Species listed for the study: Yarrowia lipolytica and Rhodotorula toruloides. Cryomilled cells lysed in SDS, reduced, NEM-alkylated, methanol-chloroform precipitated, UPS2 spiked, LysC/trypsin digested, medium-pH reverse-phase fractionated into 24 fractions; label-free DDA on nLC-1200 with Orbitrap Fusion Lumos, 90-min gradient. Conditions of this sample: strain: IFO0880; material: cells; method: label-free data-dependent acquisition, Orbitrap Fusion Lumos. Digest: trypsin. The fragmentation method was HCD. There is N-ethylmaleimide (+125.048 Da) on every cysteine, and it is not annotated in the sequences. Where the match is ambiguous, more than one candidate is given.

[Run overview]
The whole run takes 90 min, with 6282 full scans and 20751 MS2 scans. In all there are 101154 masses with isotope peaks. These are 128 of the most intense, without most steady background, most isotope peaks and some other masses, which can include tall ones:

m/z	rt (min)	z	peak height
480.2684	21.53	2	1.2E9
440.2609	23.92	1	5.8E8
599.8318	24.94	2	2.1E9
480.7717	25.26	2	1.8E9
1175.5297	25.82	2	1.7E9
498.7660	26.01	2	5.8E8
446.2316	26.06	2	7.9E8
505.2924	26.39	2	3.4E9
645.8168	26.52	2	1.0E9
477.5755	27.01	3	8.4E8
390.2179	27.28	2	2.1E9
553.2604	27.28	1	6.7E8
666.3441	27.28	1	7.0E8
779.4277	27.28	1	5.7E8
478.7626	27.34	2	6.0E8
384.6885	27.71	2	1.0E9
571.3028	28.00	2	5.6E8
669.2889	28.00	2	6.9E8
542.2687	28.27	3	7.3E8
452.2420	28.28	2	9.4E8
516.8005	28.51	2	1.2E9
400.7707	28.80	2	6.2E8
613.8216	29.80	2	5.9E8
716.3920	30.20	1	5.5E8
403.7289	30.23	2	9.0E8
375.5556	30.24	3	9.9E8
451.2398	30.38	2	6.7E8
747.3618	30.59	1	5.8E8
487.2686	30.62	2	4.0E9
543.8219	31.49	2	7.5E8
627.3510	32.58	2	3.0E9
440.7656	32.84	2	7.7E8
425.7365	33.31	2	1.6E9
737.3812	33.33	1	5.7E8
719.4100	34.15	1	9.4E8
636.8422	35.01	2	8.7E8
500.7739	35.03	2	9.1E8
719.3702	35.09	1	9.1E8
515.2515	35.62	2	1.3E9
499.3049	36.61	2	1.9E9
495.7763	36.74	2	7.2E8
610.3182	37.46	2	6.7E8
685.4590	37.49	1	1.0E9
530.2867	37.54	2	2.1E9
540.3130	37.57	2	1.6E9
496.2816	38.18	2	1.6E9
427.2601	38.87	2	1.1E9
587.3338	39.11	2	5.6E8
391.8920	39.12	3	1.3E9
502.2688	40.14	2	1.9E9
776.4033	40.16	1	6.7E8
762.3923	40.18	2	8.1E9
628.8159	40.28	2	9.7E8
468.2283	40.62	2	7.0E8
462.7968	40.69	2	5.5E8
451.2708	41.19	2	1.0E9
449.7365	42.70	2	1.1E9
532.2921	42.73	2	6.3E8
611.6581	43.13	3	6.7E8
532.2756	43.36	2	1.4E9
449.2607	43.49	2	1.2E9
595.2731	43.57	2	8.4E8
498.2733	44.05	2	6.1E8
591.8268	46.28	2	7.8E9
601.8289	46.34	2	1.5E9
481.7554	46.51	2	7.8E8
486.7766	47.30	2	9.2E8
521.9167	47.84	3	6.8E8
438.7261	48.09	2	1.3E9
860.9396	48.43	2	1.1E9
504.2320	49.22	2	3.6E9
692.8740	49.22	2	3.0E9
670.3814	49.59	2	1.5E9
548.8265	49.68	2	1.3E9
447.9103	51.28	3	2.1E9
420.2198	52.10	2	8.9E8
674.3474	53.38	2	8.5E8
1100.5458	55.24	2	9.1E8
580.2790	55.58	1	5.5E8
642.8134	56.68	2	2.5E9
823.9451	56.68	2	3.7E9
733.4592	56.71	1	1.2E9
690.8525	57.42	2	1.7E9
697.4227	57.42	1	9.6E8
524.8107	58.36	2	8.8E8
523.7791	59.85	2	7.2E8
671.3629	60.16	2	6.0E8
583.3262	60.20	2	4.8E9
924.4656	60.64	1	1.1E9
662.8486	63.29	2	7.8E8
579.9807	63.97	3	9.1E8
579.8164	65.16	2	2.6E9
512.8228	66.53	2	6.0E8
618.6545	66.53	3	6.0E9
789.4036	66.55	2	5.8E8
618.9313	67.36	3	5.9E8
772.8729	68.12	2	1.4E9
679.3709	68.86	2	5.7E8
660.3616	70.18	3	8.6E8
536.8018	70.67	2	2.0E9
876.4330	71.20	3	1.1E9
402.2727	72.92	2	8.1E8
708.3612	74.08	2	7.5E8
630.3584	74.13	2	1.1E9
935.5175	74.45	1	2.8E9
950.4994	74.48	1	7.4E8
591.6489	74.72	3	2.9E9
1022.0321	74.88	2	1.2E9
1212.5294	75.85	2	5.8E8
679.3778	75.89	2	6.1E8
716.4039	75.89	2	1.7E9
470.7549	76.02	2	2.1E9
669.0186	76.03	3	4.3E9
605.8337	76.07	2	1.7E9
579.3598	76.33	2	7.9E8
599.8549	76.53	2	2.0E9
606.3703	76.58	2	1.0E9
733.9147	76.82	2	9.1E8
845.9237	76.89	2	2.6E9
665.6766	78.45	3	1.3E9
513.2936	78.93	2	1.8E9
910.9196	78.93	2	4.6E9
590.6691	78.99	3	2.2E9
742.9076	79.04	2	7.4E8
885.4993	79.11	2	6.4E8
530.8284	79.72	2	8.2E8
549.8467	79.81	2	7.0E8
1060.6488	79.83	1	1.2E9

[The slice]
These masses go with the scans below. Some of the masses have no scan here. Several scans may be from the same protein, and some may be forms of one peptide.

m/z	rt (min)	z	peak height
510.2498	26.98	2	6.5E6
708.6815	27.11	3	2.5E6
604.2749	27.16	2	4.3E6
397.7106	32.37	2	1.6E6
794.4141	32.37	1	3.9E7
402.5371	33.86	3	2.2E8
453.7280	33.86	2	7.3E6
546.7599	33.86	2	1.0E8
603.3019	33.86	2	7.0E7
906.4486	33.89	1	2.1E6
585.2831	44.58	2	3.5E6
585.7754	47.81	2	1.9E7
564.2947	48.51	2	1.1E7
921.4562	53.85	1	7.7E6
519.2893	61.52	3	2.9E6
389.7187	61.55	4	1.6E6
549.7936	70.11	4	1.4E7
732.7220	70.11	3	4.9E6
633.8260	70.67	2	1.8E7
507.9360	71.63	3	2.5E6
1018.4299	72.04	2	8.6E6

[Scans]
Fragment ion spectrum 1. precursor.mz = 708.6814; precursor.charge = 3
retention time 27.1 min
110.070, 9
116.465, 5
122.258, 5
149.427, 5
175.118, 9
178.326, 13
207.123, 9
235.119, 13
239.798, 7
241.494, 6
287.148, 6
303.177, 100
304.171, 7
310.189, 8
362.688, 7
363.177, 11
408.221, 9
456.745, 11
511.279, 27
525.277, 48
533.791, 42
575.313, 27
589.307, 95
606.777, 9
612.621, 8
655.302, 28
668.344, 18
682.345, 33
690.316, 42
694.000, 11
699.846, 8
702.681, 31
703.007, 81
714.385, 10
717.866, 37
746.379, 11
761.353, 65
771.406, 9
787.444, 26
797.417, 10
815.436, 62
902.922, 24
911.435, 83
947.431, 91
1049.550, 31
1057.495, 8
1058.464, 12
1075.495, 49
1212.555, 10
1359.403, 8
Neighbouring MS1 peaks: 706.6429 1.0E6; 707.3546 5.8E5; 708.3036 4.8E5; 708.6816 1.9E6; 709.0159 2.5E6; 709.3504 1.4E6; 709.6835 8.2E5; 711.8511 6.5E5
Best match: GRIVSSNTPHQWAGTNDQR (0.99)
Ions assigned:
110.070 → H immonium
175.118 → y1
207.123 → internal-PH-CO
235.119 → internal-PH
303.177 → y2
310.189 → b3-NH3
363.177 → internal-PHQ
408.221 → b8²⁺
456.745 → b9²⁺
525.277 → b10²⁺
589.307 → b11²⁺
606.777 → y10²⁺
655.302 → y11²⁺
682.345 → b12²⁺
690.316 → y6
702.681 → p-H2O³⁺
703.007 → p-NH3³⁺
714.385 → b7
717.866 → b13²⁺
746.379 → b14²⁺
761.353 → y7
787.444 → a8
797.417 → b8-H2O
815.436 → b8
902.922 → b17-NH3²⁺
911.435 → b17²⁺
947.431 → y8
1049.550 → b10
1058.464 → y9-NH3
1075.495 → y9
1212.555 → y10

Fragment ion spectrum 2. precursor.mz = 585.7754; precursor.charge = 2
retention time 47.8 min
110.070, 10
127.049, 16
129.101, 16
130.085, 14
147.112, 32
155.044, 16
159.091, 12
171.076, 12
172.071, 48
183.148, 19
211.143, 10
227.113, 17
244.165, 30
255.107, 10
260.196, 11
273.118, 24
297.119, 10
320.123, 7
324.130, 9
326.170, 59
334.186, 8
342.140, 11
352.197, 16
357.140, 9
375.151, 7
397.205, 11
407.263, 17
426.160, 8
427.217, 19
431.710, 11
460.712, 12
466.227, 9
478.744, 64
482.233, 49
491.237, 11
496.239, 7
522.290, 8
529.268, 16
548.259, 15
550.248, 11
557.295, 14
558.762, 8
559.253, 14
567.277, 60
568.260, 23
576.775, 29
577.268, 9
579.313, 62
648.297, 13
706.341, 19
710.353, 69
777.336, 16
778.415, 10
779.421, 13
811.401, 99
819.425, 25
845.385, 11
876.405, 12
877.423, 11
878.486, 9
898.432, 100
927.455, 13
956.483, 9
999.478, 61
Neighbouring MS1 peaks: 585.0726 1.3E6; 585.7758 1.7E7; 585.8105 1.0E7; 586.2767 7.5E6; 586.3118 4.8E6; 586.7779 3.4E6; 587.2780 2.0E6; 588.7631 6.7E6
Best match: GNTSTMGN(+0.98)FIK (0.99)
Ions assigned:
129.101 → y1-H2O
130.085 → y1-NH3
147.112 → y1
155.044 → b2-NH3
172.071 → b2
255.107 → b3-H2O
260.196 → y2
273.118 → b3
320.123 → internal-GN(+0.98)F
342.140 → b4-H2O
407.263 → y3
491.237 → y9-H2O²⁺
522.290 → y4
548.259 → y10-H2O²⁺
576.775 → p-H2O²⁺
577.268 → p-NH3²⁺
579.313 → y5
710.353 → y6
811.401 → y7
898.432 → y8
999.478 → y9

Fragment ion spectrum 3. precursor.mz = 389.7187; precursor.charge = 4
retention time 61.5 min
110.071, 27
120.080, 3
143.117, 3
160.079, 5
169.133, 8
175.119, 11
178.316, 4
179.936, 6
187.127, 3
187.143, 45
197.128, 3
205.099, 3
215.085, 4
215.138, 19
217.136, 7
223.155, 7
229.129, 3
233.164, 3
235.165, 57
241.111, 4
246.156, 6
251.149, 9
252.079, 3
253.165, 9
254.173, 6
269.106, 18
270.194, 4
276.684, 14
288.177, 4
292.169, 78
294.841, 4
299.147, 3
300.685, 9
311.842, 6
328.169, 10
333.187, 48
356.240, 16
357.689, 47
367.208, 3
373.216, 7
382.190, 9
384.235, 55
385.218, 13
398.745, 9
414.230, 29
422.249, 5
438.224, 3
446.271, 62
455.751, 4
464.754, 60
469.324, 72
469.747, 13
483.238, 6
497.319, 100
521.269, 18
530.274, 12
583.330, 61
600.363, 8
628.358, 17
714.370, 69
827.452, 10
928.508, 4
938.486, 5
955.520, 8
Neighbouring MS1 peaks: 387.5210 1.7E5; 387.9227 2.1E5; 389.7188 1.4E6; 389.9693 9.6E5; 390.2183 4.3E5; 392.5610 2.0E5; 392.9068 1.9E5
Best match: LRGGLMTLMHISAR (0.99)
Ions assigned:
110.071 → H immonium
175.119 → y1
187.143 → internal-TL-CO
197.128 → internal-TL-H2O
215.138 → internal-TL
223.155 → internal-HI-CO
229.129 → y2-NH3
241.111 → internal-MH-CO
246.156 → y2
251.149 → internal-HI
253.165 → b2-NH3
269.106 → internal-MH
270.194 → b2
292.169 → y5²⁺
333.187 → y3
356.240 → a4
357.689 → y6²⁺
367.208 → b4-NH3
382.190 → internal-LMH
384.235 → b4
385.218 → p-H2O⁴⁺
414.230 → y7²⁺
446.271 → y4
455.751 → y8-H2O²⁺
464.754 → y8²⁺
469.324 → a5
483.238 → internal-TLMH
497.319 → b5
521.269 → y9-H2O²⁺
530.274 → y9²⁺
583.330 → y5
600.363 → a6
628.358 → b6
714.370 → y6
827.452 → y7
928.508 → y8
955.520 → b9-H2O

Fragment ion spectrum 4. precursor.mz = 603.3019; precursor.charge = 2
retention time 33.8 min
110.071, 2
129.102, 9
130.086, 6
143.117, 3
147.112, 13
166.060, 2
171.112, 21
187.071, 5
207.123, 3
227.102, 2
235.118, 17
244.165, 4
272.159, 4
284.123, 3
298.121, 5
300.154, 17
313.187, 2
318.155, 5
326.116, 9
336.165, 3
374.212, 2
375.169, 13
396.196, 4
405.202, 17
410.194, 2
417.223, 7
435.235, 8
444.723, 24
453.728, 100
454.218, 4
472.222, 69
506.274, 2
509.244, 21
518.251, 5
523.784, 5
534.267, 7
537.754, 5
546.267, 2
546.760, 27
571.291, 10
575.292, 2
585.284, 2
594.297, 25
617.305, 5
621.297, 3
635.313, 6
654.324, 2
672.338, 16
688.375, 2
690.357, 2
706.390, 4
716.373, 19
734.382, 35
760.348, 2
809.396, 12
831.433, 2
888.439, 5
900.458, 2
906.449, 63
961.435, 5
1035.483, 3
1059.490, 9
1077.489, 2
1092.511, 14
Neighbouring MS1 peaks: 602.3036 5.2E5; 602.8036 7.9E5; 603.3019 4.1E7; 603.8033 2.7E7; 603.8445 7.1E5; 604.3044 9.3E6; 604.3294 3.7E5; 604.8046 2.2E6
Best match: LGEPHTVPCK (0.99)
Ions assigned:
110.071 → H immonium
129.102 → y1-H2O
130.086 → y1-NH3
143.117 → a2
147.112 → y1
171.112 → b2
187.071 → internal-GE
207.123 → internal-PH-CO
227.102 → internal-EP
235.118 → internal-PH
272.159 → a3
284.123 → internal-GEP
298.121 → internal-PC-CO
300.154 → b3
318.155 → internal-PHT-H2O
326.116 → internal-PC
336.165 → internal-PHT
375.169 → y2
396.196 → y6-H2O²⁺
405.202 → y6²⁺
435.235 → internal-PHTV
444.723 → y7-H2O²⁺
453.728 → y7²⁺
472.222 → y3
506.274 → a5
509.244 → y8-H2O²⁺
518.251 → y8²⁺
534.267 → b5
537.754 → y9-H2O²⁺
546.760 → y9²⁺
571.291 → y4
594.297 → p-H2O²⁺
617.305 → b6-H2O
635.313 → b6
654.324 → y5-H2O
672.338 → y5
706.390 → a7
716.373 → b7-H2O
734.382 → b7
760.348 → internal-PHTVPC
809.396 → y6
831.433 → b8
888.439 → y7-H2O
906.449 → y7
1035.483 → y8
1059.490 → b9
1092.511 → y9

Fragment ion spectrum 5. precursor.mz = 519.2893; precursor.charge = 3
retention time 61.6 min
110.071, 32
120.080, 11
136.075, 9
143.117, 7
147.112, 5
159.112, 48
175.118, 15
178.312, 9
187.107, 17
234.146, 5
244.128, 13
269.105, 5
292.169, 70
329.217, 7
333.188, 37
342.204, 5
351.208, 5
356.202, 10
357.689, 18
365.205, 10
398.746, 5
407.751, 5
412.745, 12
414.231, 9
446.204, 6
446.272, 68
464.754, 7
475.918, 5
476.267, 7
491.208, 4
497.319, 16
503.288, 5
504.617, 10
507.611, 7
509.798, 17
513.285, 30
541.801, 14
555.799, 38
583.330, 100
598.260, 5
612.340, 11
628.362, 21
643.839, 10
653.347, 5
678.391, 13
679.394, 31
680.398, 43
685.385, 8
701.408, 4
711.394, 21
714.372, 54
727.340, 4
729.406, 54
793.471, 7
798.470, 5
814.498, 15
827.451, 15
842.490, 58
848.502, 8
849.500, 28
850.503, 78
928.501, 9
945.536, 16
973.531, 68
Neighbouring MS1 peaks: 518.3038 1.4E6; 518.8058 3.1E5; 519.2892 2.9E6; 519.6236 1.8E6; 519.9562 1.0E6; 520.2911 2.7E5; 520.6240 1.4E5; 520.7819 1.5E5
The same neutral mass as scan 3, in a different charge state and at about the same time. The peaks in common include scan 3's y5, y5²⁺, y6, y6²⁺, y7, y7²⁺, y8 and y8²⁺.
Best match: LRGGLMTLMHISAR (0.99)
Ions assigned:
110.071 → H immonium
175.118 → y1
269.105 → internal-MH
292.169 → y5²⁺
333.188 → y3
356.202 → b7-H2O²⁺
357.689 → y6²⁺
365.205 → b7²⁺
412.745 → b8-H2O²⁺
414.231 → y7²⁺
446.272 → y4
464.754 → y8²⁺
497.319 → b5
513.285 → p-H2O³⁺
555.799 → b10²⁺
583.330 → y5
612.340 → b11²⁺
628.362 → b6
643.839 → y12²⁺
701.408 → a7
711.394 → b7-H2O
714.372 → y6
729.406 → b7
814.498 → a8
827.451 → y7
842.490 → b8
928.501 → y8
945.536 → a9
973.531 → b9

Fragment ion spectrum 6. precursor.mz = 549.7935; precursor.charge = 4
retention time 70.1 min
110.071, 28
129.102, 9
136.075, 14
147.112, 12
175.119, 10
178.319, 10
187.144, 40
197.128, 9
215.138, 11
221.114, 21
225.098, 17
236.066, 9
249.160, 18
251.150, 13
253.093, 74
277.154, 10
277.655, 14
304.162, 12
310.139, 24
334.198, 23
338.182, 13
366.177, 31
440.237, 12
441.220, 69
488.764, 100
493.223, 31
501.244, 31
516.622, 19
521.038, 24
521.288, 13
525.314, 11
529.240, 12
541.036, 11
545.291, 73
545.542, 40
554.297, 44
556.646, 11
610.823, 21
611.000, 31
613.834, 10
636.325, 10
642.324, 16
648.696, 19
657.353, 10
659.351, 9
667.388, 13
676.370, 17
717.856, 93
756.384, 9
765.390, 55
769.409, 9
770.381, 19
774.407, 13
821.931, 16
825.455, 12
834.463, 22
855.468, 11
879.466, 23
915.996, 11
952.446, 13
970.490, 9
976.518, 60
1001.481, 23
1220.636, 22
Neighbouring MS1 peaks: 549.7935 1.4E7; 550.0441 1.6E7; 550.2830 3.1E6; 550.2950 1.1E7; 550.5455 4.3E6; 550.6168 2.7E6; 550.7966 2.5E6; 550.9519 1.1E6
Best match: DHIYLQLSHLPPDILHER (0.99)
Ions assigned:
110.071 → H immonium
136.075 → Y immonium
175.119 → y1
221.114 → y3²⁺
225.098 → a2
249.160 → internal-IY-CO
251.150 → internal-HI
253.093 → b2
277.154 → internal-IY
277.655 → y4²⁺
304.162 → y2
310.139 → internal-PPD
334.198 → y5²⁺
338.182 → a3
366.177 → b3
440.237 → y7²⁺
441.220 → y3
488.764 → y8²⁺
501.244 → a4
521.038 → y17⁴⁺
521.288 → y17⁴⁺ isotope
529.240 → b4
545.291 → p-H2O⁴⁺
545.542 → p-NH3⁴⁺
556.646 → y14³⁺
610.823 → b10²⁺
611.000 → y15³⁺
613.834 → y10²⁺
642.324 → b5
648.696 → y16³⁺
657.353 → y11²⁺
659.351 → b11²⁺
667.388 → y5
756.384 → b13-H2O²⁺
765.390 → b13²⁺
769.409 → y13-NH3²⁺
770.381 → b6
821.931 → b14²⁺
825.455 → y14-H2O²⁺
834.463 → y14²⁺
879.466 → y7
915.996 → y15²⁺
970.490 → b8
976.518 → y8
1220.636 → b10

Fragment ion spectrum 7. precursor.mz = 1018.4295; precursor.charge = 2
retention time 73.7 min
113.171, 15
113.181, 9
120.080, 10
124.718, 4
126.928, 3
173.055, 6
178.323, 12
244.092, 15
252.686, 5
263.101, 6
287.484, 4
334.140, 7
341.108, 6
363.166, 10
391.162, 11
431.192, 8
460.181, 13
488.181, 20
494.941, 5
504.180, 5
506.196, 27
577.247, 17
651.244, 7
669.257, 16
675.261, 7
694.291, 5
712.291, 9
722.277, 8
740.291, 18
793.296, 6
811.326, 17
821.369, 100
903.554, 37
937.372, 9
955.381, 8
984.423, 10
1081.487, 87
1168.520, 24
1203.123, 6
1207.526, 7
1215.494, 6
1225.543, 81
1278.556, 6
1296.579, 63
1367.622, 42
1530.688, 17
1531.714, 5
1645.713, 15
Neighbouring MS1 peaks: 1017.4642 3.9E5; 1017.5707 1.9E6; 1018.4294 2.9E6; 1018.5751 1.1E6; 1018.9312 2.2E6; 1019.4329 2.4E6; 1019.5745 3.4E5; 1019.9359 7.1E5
Best match: N(+0.98)GAFDYAAGSPYPFADEDK (0.99)
Ions assigned:
120.080 → F immonium
173.055 → b2
244.092 → b3
263.101 → internal-FD
334.140 → internal-AFD
363.166 → a4
391.162 → b4
431.192 → internal-PFAD
488.181 → b5-H2O
506.196 → b5
577.247 → y5
651.244 → b6-H2O
669.257 → b6
675.261 → internal-PFADED
712.291 → a7
722.277 → b7-H2O
740.291 → b7
811.326 → b8
821.369 → y7
937.372 → b10-H2O
955.381 → b10
984.423 → y8
1081.487 → y9
1168.520 → y10
1207.526 → y11-H2O
1215.494 → b12
1225.543 → y11
1278.556 → y12-H2O
1296.579 → y12
1367.622 → y13
1530.688 → y14

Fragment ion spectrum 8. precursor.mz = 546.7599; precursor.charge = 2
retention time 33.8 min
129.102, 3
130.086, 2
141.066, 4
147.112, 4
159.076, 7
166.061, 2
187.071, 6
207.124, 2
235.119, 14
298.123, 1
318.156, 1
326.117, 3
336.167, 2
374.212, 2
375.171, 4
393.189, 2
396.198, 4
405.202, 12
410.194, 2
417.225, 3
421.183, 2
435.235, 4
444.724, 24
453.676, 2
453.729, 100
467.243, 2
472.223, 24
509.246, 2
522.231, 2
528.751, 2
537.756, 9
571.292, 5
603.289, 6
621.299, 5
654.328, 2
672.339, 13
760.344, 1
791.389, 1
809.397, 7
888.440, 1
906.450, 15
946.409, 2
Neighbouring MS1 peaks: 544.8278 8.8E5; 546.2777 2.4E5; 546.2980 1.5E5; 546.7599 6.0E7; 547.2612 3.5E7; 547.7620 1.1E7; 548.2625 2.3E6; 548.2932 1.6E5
Compared with scan 4, this peptide measures about 113.08 Da lighter. The two peak together, so the shorter may have broken off the longer in the ion source. Recurring here: scan 4's y2, y3, y4, y5, y6, y6²⁺, y7 and y7²⁺. Shifted by that mass: that scan's b3 to 187.071 (b2 here), b5 to 421.183 (b4 here), b6 to 522.231 (b5 here), b7 to 621.299 (b6 here), b9 to 946.409 (b8 here).
Best match: GEPHTVPCK (0.99)
Ions assigned:
129.102 → y1-H2O
130.086 → y1-NH3
147.112 → y1
159.076 → a2
187.071 → b2
207.124 → internal-PH-CO
235.119 → internal-PH
298.123 → internal-PC-CO
318.156 → internal-PHT-H2O
326.117 → internal-PC
336.167 → internal-PHT
375.171 → y2
393.189 → a4
396.198 → y6-H2O²⁺
405.202 → y6²⁺
421.183 → b4
435.235 → internal-PHTV
444.724 → y7-H2O²⁺
453.729 → y7²⁺
472.223 → y3
509.246 → y8-H2O²⁺
522.231 → b5
537.756 → p-H2O²⁺
571.292 → y4
603.289 → b6-H2O
621.299 → b6
654.328 → y5-H2O
672.339 → y5
760.344 → internal-PHTVPC
791.389 → y6-H2O
809.397 → y6
888.440 → y7-H2O
906.450 → y7
946.409 → b8

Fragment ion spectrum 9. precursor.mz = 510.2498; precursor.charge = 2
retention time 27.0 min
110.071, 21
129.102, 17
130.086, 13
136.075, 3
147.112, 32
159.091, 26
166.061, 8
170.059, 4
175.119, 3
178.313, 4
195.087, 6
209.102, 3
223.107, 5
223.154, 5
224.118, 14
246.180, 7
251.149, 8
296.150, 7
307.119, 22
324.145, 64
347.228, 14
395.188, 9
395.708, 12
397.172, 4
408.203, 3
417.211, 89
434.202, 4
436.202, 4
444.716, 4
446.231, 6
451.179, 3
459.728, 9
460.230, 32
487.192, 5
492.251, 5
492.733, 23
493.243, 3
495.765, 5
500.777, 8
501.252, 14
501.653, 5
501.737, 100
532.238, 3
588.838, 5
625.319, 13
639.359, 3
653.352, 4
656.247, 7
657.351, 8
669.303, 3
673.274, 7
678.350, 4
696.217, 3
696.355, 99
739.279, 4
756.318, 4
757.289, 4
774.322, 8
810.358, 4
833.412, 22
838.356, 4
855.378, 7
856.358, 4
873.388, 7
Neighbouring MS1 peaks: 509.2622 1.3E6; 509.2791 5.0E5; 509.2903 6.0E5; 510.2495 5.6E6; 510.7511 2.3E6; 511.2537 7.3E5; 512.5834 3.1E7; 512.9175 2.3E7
Best match: WHAYDTVK (0.99)
Ions assigned:
110.071 → H immonium
129.102 → y1-H2O
130.086 → y1-NH3
136.075 → Y immonium
147.112 → y1
159.091 → W immonium
209.102 → internal-HA
246.180 → y2
296.150 → a2
324.145 → b2
347.228 → y3
395.188 → b3
408.203 → y7-H2O²⁺
417.211 → y7²⁺
451.179 → internal-AYDT
487.192 → internal-HAYD
501.252 → p-H2O²⁺
501.737 → p-NH3²⁺
625.319 → y5
673.274 → b5
678.350 → y6-H2O
696.355 → y6
756.318 → b6-H2O
774.322 → b6
833.412 → y7
855.378 → b7-H2O
873.388 → b7

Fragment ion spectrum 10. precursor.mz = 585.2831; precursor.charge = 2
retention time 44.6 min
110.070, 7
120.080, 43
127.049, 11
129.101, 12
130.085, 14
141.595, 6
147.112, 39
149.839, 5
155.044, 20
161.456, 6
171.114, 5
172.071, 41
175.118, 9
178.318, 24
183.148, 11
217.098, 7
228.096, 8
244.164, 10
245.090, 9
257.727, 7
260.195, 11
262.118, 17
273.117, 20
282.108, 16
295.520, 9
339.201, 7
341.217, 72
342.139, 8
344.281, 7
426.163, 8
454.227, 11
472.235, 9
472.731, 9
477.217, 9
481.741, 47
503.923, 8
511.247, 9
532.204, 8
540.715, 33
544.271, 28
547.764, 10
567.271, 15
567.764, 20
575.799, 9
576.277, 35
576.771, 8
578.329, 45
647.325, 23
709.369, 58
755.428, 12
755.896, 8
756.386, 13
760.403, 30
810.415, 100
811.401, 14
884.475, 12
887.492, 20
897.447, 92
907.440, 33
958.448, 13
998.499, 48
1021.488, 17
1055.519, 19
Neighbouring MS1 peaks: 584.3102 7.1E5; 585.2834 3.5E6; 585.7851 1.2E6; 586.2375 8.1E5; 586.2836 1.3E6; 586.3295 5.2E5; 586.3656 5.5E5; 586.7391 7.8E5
Against scan 2, the neutral mass is about 0.98 Da lighter. Shared peaks include that scan's b2, b3, y1 and y2. Moved by the same mass: scan 2's y5 to 578.329, y6 to 709.369, y7 to 810.415, y8 to 897.447, y9 to 998.499.
Best match: GNTSTMGNFIK (0.99)
Ions assigned:
120.080 → F immonium
129.101 → y1-H2O
130.085 → y1-NH3
147.112 → y1
155.044 → b2-NH3
172.071 → b2
260.195 → y2
262.118 → internal-NF
273.117 → b3
342.139 → b4-H2O
547.764 → y10-H2O²⁺
576.277 → p-H2O²⁺
576.771 → p-NH3²⁺
578.329 → y5
709.369 → y6
810.415 → y7
897.447 → y8
998.499 → y9

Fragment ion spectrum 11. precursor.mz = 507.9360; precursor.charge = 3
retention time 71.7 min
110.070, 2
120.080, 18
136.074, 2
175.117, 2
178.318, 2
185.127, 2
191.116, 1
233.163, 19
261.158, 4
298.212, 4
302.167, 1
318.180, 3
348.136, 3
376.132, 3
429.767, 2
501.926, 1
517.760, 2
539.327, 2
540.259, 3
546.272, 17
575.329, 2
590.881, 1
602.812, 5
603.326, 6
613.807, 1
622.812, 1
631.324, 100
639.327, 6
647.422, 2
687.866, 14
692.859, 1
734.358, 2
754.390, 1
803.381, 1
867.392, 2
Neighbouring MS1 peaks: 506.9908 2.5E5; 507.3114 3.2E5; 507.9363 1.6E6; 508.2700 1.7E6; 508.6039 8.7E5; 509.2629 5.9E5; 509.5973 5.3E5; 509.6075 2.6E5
Best match: FLGLGSGRPEWFR (0.99)
Ions assigned:
120.080 → F immonium
175.117 → y1
233.163 → a2
261.158 → b2
318.180 → b3
501.926 → p-H2O³⁺
517.760 → y8²⁺
546.272 → y9²⁺
602.812 → y10²⁺
622.812 → y11-NH3²⁺
631.324 → y11²⁺
687.866 → y12²⁺
734.358 → y5

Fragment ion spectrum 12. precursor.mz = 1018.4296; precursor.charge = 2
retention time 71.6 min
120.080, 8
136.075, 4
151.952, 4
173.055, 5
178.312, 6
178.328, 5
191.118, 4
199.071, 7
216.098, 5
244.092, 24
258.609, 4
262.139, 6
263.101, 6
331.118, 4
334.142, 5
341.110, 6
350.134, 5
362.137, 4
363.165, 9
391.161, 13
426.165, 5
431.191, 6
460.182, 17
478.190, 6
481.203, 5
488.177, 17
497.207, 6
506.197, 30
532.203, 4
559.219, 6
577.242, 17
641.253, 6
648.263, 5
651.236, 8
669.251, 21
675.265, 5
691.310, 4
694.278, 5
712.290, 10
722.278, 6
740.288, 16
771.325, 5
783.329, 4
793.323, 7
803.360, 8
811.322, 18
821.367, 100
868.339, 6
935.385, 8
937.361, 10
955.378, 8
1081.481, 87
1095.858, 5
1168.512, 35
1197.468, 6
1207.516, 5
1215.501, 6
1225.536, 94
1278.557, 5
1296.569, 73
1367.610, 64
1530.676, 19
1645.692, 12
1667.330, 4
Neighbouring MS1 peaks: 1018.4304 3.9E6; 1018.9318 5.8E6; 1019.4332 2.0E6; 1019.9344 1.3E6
The same precursor as scan 7, but 2 min earlier. The peaks in common include that scan's b12, y5, y7, y9, y10, y11, y12 and y13.
Best match: N(+0.98)GAFDYAAGSPYPFADEDK (0.99)
Ions assigned:
120.080 → F immonium
136.075 → Y immonium
173.055 → b2
216.098 → a3
244.092 → b3
262.139 → y2
263.101 → internal-FD
350.134 → internal-DYA
363.165 → a4
391.161 → b4
426.165 → internal-FDY
431.191 → internal-PFAD
488.177 → b5-H2O
577.242 → y5
641.253 → a6
651.236 → b6-H2O
669.251 → b6
675.265 → internal-PFADED
691.310 → internal-PYPFAD
712.290 → a7
722.278 → b7-H2O
740.288 → b7
783.329 → a8
793.323 → b8-H2O
803.360 → y7-H2O
811.322 → b8
821.367 → y7
868.339 → b9
937.361 → b10-H2O
955.378 → b10
1081.481 → y9
1168.512 → y10
1207.516 → y11-H2O
1215.501 → b12
1225.536 → y11
1278.557 → y12-H2O
1296.569 → y12
1367.610 → y13
1645.692 → b16

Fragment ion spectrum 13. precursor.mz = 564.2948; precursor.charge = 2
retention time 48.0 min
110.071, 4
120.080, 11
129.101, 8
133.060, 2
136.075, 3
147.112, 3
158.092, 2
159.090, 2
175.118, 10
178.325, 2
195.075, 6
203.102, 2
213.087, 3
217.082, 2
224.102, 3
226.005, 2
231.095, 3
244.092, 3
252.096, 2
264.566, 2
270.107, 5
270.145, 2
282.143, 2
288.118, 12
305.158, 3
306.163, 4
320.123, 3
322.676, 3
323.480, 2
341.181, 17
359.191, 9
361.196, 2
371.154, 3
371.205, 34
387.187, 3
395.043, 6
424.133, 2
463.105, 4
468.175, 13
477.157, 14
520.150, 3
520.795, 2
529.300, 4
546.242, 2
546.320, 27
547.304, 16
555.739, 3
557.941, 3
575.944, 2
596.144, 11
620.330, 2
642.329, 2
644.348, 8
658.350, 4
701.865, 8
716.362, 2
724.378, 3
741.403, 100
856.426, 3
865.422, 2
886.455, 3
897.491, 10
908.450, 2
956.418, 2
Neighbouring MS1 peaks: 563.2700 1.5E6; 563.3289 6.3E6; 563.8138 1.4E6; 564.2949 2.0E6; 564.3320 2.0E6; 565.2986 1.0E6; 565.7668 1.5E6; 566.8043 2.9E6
Best match: ETGVPPSVWR (0.99)
Ions assigned:
158.092 → y1-NH3
159.090 → W immonium
175.118 → y1
203.102 → a2
213.087 → b2-H2O
231.095 → b2
270.107 → b3-H2O
282.143 → internal-PPS
288.118 → b3
322.676 → y5²⁺
359.191 → a4
361.196 → y2
371.205 → y6²⁺
387.187 → b4
547.304 → y4
644.348 → y5
724.378 → y6-NH3
741.403 → y6
897.491 → y8

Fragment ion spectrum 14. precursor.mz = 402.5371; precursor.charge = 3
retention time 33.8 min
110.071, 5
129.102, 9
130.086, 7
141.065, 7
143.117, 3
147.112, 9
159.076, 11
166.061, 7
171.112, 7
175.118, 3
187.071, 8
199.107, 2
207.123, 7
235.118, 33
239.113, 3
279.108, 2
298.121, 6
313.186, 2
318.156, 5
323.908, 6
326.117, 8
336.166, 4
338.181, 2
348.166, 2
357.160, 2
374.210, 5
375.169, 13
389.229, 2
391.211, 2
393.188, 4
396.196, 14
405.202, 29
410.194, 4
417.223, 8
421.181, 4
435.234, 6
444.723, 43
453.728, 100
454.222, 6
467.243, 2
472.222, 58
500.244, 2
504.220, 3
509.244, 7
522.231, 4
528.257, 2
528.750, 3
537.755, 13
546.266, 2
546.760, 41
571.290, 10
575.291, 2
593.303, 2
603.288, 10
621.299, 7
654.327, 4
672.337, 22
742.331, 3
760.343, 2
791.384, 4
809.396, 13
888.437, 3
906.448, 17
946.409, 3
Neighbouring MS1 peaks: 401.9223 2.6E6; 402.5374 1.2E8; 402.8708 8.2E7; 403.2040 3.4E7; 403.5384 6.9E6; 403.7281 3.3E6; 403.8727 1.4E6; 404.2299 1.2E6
The same neutral mass as scan 4, in a different charge state and at about the same time. Recurring here: that scan's y3, y4, y5, y6, y6²⁺, y7, y7²⁺ and y9²⁺.
Best match: LGEPHTVPCK (0.99)
Ions assigned:
110.071 → H immonium
129.102 → y1-H2O
130.086 → y1-NH3
143.117 → a2
147.112 → y1
159.076 → internal-GE-CO
171.112 → b2
187.071 → internal-GE
207.123 → internal-PH-CO
235.118 → internal-PH
239.113 → internal-HT
298.121 → internal-PC-CO
318.156 → internal-PHT-H2O
326.117 → internal-PC
336.166 → internal-PHT
338.181 → internal-HTV
357.160 → y2-H2O
375.169 → y2
396.196 → y6-H2O²⁺
405.202 → y6²⁺
421.181 → internal-GEPH
435.234 → internal-PHTV
444.723 → y7-H2O²⁺
453.728 → y7²⁺
472.222 → y3
509.244 → y8-H2O²⁺
537.755 → y9-H2O²⁺
546.760 → y9²⁺
571.290 → y4
654.327 → y5-H2O
672.337 → y5
760.343 → internal-PHTVPC
791.384 → y6-H2O
809.396 → y6
888.437 → y7-H2O
906.448 → y7

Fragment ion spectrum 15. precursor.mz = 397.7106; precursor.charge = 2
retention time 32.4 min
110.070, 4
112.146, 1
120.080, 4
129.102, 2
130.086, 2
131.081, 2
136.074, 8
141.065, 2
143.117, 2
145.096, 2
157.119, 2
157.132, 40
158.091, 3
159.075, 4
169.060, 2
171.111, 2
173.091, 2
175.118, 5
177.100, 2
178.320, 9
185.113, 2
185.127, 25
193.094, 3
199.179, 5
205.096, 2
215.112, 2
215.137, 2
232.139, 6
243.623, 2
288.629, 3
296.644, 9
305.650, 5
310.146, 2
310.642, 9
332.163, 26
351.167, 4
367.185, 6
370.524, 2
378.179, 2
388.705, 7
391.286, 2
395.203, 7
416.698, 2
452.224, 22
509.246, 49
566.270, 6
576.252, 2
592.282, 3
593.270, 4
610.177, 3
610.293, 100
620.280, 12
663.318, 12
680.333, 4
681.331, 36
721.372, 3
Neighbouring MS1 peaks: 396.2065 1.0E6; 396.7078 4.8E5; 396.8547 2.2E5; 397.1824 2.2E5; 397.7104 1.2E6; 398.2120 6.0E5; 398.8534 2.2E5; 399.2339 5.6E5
Best match: LATGGYGR (0.99)
Ions assigned:
131.081 → internal-TG-CO
136.074 → Y immonium
141.065 → internal-TG-H2O
145.096 → internal-AT-CO
157.132 → a2
158.091 → y1-NH3
159.075 → internal-TG
173.091 → internal-AT
175.118 → y1
185.127 → b2
215.112 → y2-NH3
232.139 → y2
296.644 → y6-H2O²⁺
305.650 → y6²⁺
332.163 → y7-H2O²⁺
378.179 → y3-NH3
388.705 → p-H2O²⁺
395.203 → y3
452.224 → y4
509.246 → y5
592.282 → y6-H2O
593.270 → y6-NH3
610.293 → y6
663.318 → y7-H2O
681.331 → y7

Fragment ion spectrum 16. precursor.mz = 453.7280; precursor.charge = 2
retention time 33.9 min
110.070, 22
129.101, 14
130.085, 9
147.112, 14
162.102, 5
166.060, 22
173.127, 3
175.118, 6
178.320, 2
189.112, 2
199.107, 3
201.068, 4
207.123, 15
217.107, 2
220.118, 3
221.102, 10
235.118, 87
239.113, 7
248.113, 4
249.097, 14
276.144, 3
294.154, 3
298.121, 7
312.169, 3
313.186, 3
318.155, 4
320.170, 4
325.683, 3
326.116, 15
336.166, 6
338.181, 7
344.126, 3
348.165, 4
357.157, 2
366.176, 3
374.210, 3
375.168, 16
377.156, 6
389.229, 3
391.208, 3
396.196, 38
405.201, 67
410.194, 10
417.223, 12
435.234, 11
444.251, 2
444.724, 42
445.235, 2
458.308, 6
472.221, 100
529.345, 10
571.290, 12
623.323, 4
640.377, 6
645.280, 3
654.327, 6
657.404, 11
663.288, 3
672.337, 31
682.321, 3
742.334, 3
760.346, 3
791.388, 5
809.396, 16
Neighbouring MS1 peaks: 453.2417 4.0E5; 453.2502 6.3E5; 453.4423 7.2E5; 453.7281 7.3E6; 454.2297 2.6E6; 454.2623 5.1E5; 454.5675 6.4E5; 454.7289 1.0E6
Compared with scan 8, the neutral mass is about 186.06 Da lighter. The two peak together, so the shorter may have broken off the longer in the ion source. Shared peaks include scan 8's y1, y2, y3, y4, y5, y6 and y6²⁺. Shifted by that mass: that scan's b4 to 235.118 (b2 here), b5 to 336.166 (b3 here), b6 to 435.234 (b4 here), b8 to 760.346 (b6 here).
Best match: PHTVPCK (0.99)
Ions assigned:
110.070 → H immonium
129.101 → y1-H2O
130.085 → y1-NH3
147.112 → y1
207.123 → a2
217.107 → b2-H2O
221.102 → internal-HT-H2O
235.118 → b2
239.113 → internal-HT
298.121 → internal-PC-CO
318.155 → b3-H2O
320.170 → internal-HTV-H2O
326.116 → internal-PC
336.166 → b3
338.181 → internal-HTV
357.157 → y2-H2O
375.168 → y2
396.196 → y6-H2O²⁺
405.201 → y6²⁺
417.223 → b4-H2O
435.234 → b4
444.724 → p-H2O²⁺
472.221 → y3
571.290 → y4
654.327 → y5-H2O
672.337 → y5
742.334 → b6-H2O
760.346 → b6
791.388 → y6-H2O
809.396 → y6

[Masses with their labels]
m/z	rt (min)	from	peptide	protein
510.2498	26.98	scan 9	WHAYDTVK	Succinate dehydrogenase [ubiquinone] flavoprotein subunit, mitochondrial (A0A2T0A2W7)
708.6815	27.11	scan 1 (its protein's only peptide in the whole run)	GRIVSSNTPHQWAGTNDQR	RHTO0S25e01222g1_1 (A0A061BH47) (rests on one peptide)
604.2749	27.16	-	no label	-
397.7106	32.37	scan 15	LATGGYGR	Succinate dehydrogenase [ubiquinone] flavoprotein subunit, mitochondrial (A0A2T0A2W7)
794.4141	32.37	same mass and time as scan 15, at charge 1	LATGGYGR	Succinate dehydrogenase [ubiquinone] flavoprotein subunit, mitochondrial (A0A2T0A2W7)
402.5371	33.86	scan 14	LGEPHTVPCK	Small ribosomal subunit protein uS5 (A0A061AXW8)
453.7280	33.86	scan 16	PHTVPCK	Small ribosomal subunit protein uS5 (A0A061AXW8)
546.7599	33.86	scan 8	GEPHTVPCK	Small ribosomal subunit protein uS5 (A0A061AXW8)
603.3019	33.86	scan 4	LGEPHTVPCK	Small ribosomal subunit protein uS5 (A0A061AXW8)
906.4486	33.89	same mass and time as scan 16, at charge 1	PHTVPCK	Small ribosomal subunit protein uS5 (A0A061AXW8)
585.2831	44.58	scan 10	GNTSTMGNFIK	Small ribosomal subunit protein uS5 (A0A061AXW8)
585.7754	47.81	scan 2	GNTSTMGN(+0.98)FIK	Small ribosomal subunit protein uS5 (A0A061AXW8)
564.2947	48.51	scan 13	ETGVPPSVWR	methionine--tRNA ligase (A0A0K3CBL9)
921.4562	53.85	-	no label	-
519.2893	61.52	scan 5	LRGGLMTLMHISAR	methionine--tRNA ligase (A0A0K3CBL9)
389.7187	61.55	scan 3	LRGGLMTLMHISAR	methionine--tRNA ligase (A0A0K3CBL9)
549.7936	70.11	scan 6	DHIYLQLSHLPPDILHER	Succinate dehydrogenase [ubiquinone] flavoprotein subunit, mitochondrial (A0A2T0A2W7)
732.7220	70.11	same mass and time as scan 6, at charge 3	DHIYLQLSHLPPDILHER	Succinate dehydrogenase [ubiquinone] flavoprotein subunit, mitochondrial (A0A2T0A2W7)
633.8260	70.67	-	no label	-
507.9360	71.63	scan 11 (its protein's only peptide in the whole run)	FLGLGSGRPEWFR	BY PROTMAP: gi|472587266|gb|EMS24765.1| Rho guanyl-nucleotide exchange factor [Rhodosporidium toruloides NP11] gi|647401193|emb|CDR47273.1| RHTO0S14e01354g1_1 [Rhodosporidium toruloides] (A0A0K3CAF9) (rests on one peptide)
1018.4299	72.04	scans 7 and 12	N(+0.98)GAFDYAAGSPYPFADEDK	methionine--tRNA ligase (A0A0K3CBL9)

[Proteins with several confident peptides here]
- Scans 2, 4, 8, 10, 14 and 16: 4 peptides of Small ribosomal subunit protein uS5 (FGENESH: predicted gene_3.548, A0A061AXW8). These scans cover residues 151-160 and 205-215 of its 258 residues.
- Scans 3, 5, 7, 12 and 13: 3 peptides of methionine--tRNA ligase (FGENESH: predicted gene_3.344, A0A0K3CBL9). These scans cover residues 393-402, 458-476 and 498-511 of its 710 residues.
- Scans 6, 9 and 15: 3 peptides of Succinate dehydrogenase [ubiquinone] flavoprotein subunit, mitochondrial (AAT19DRAFT_16281, A0A2T0A2W7). These scans cover residues 110-117, 243-250 and 351-368 of its 717 residues.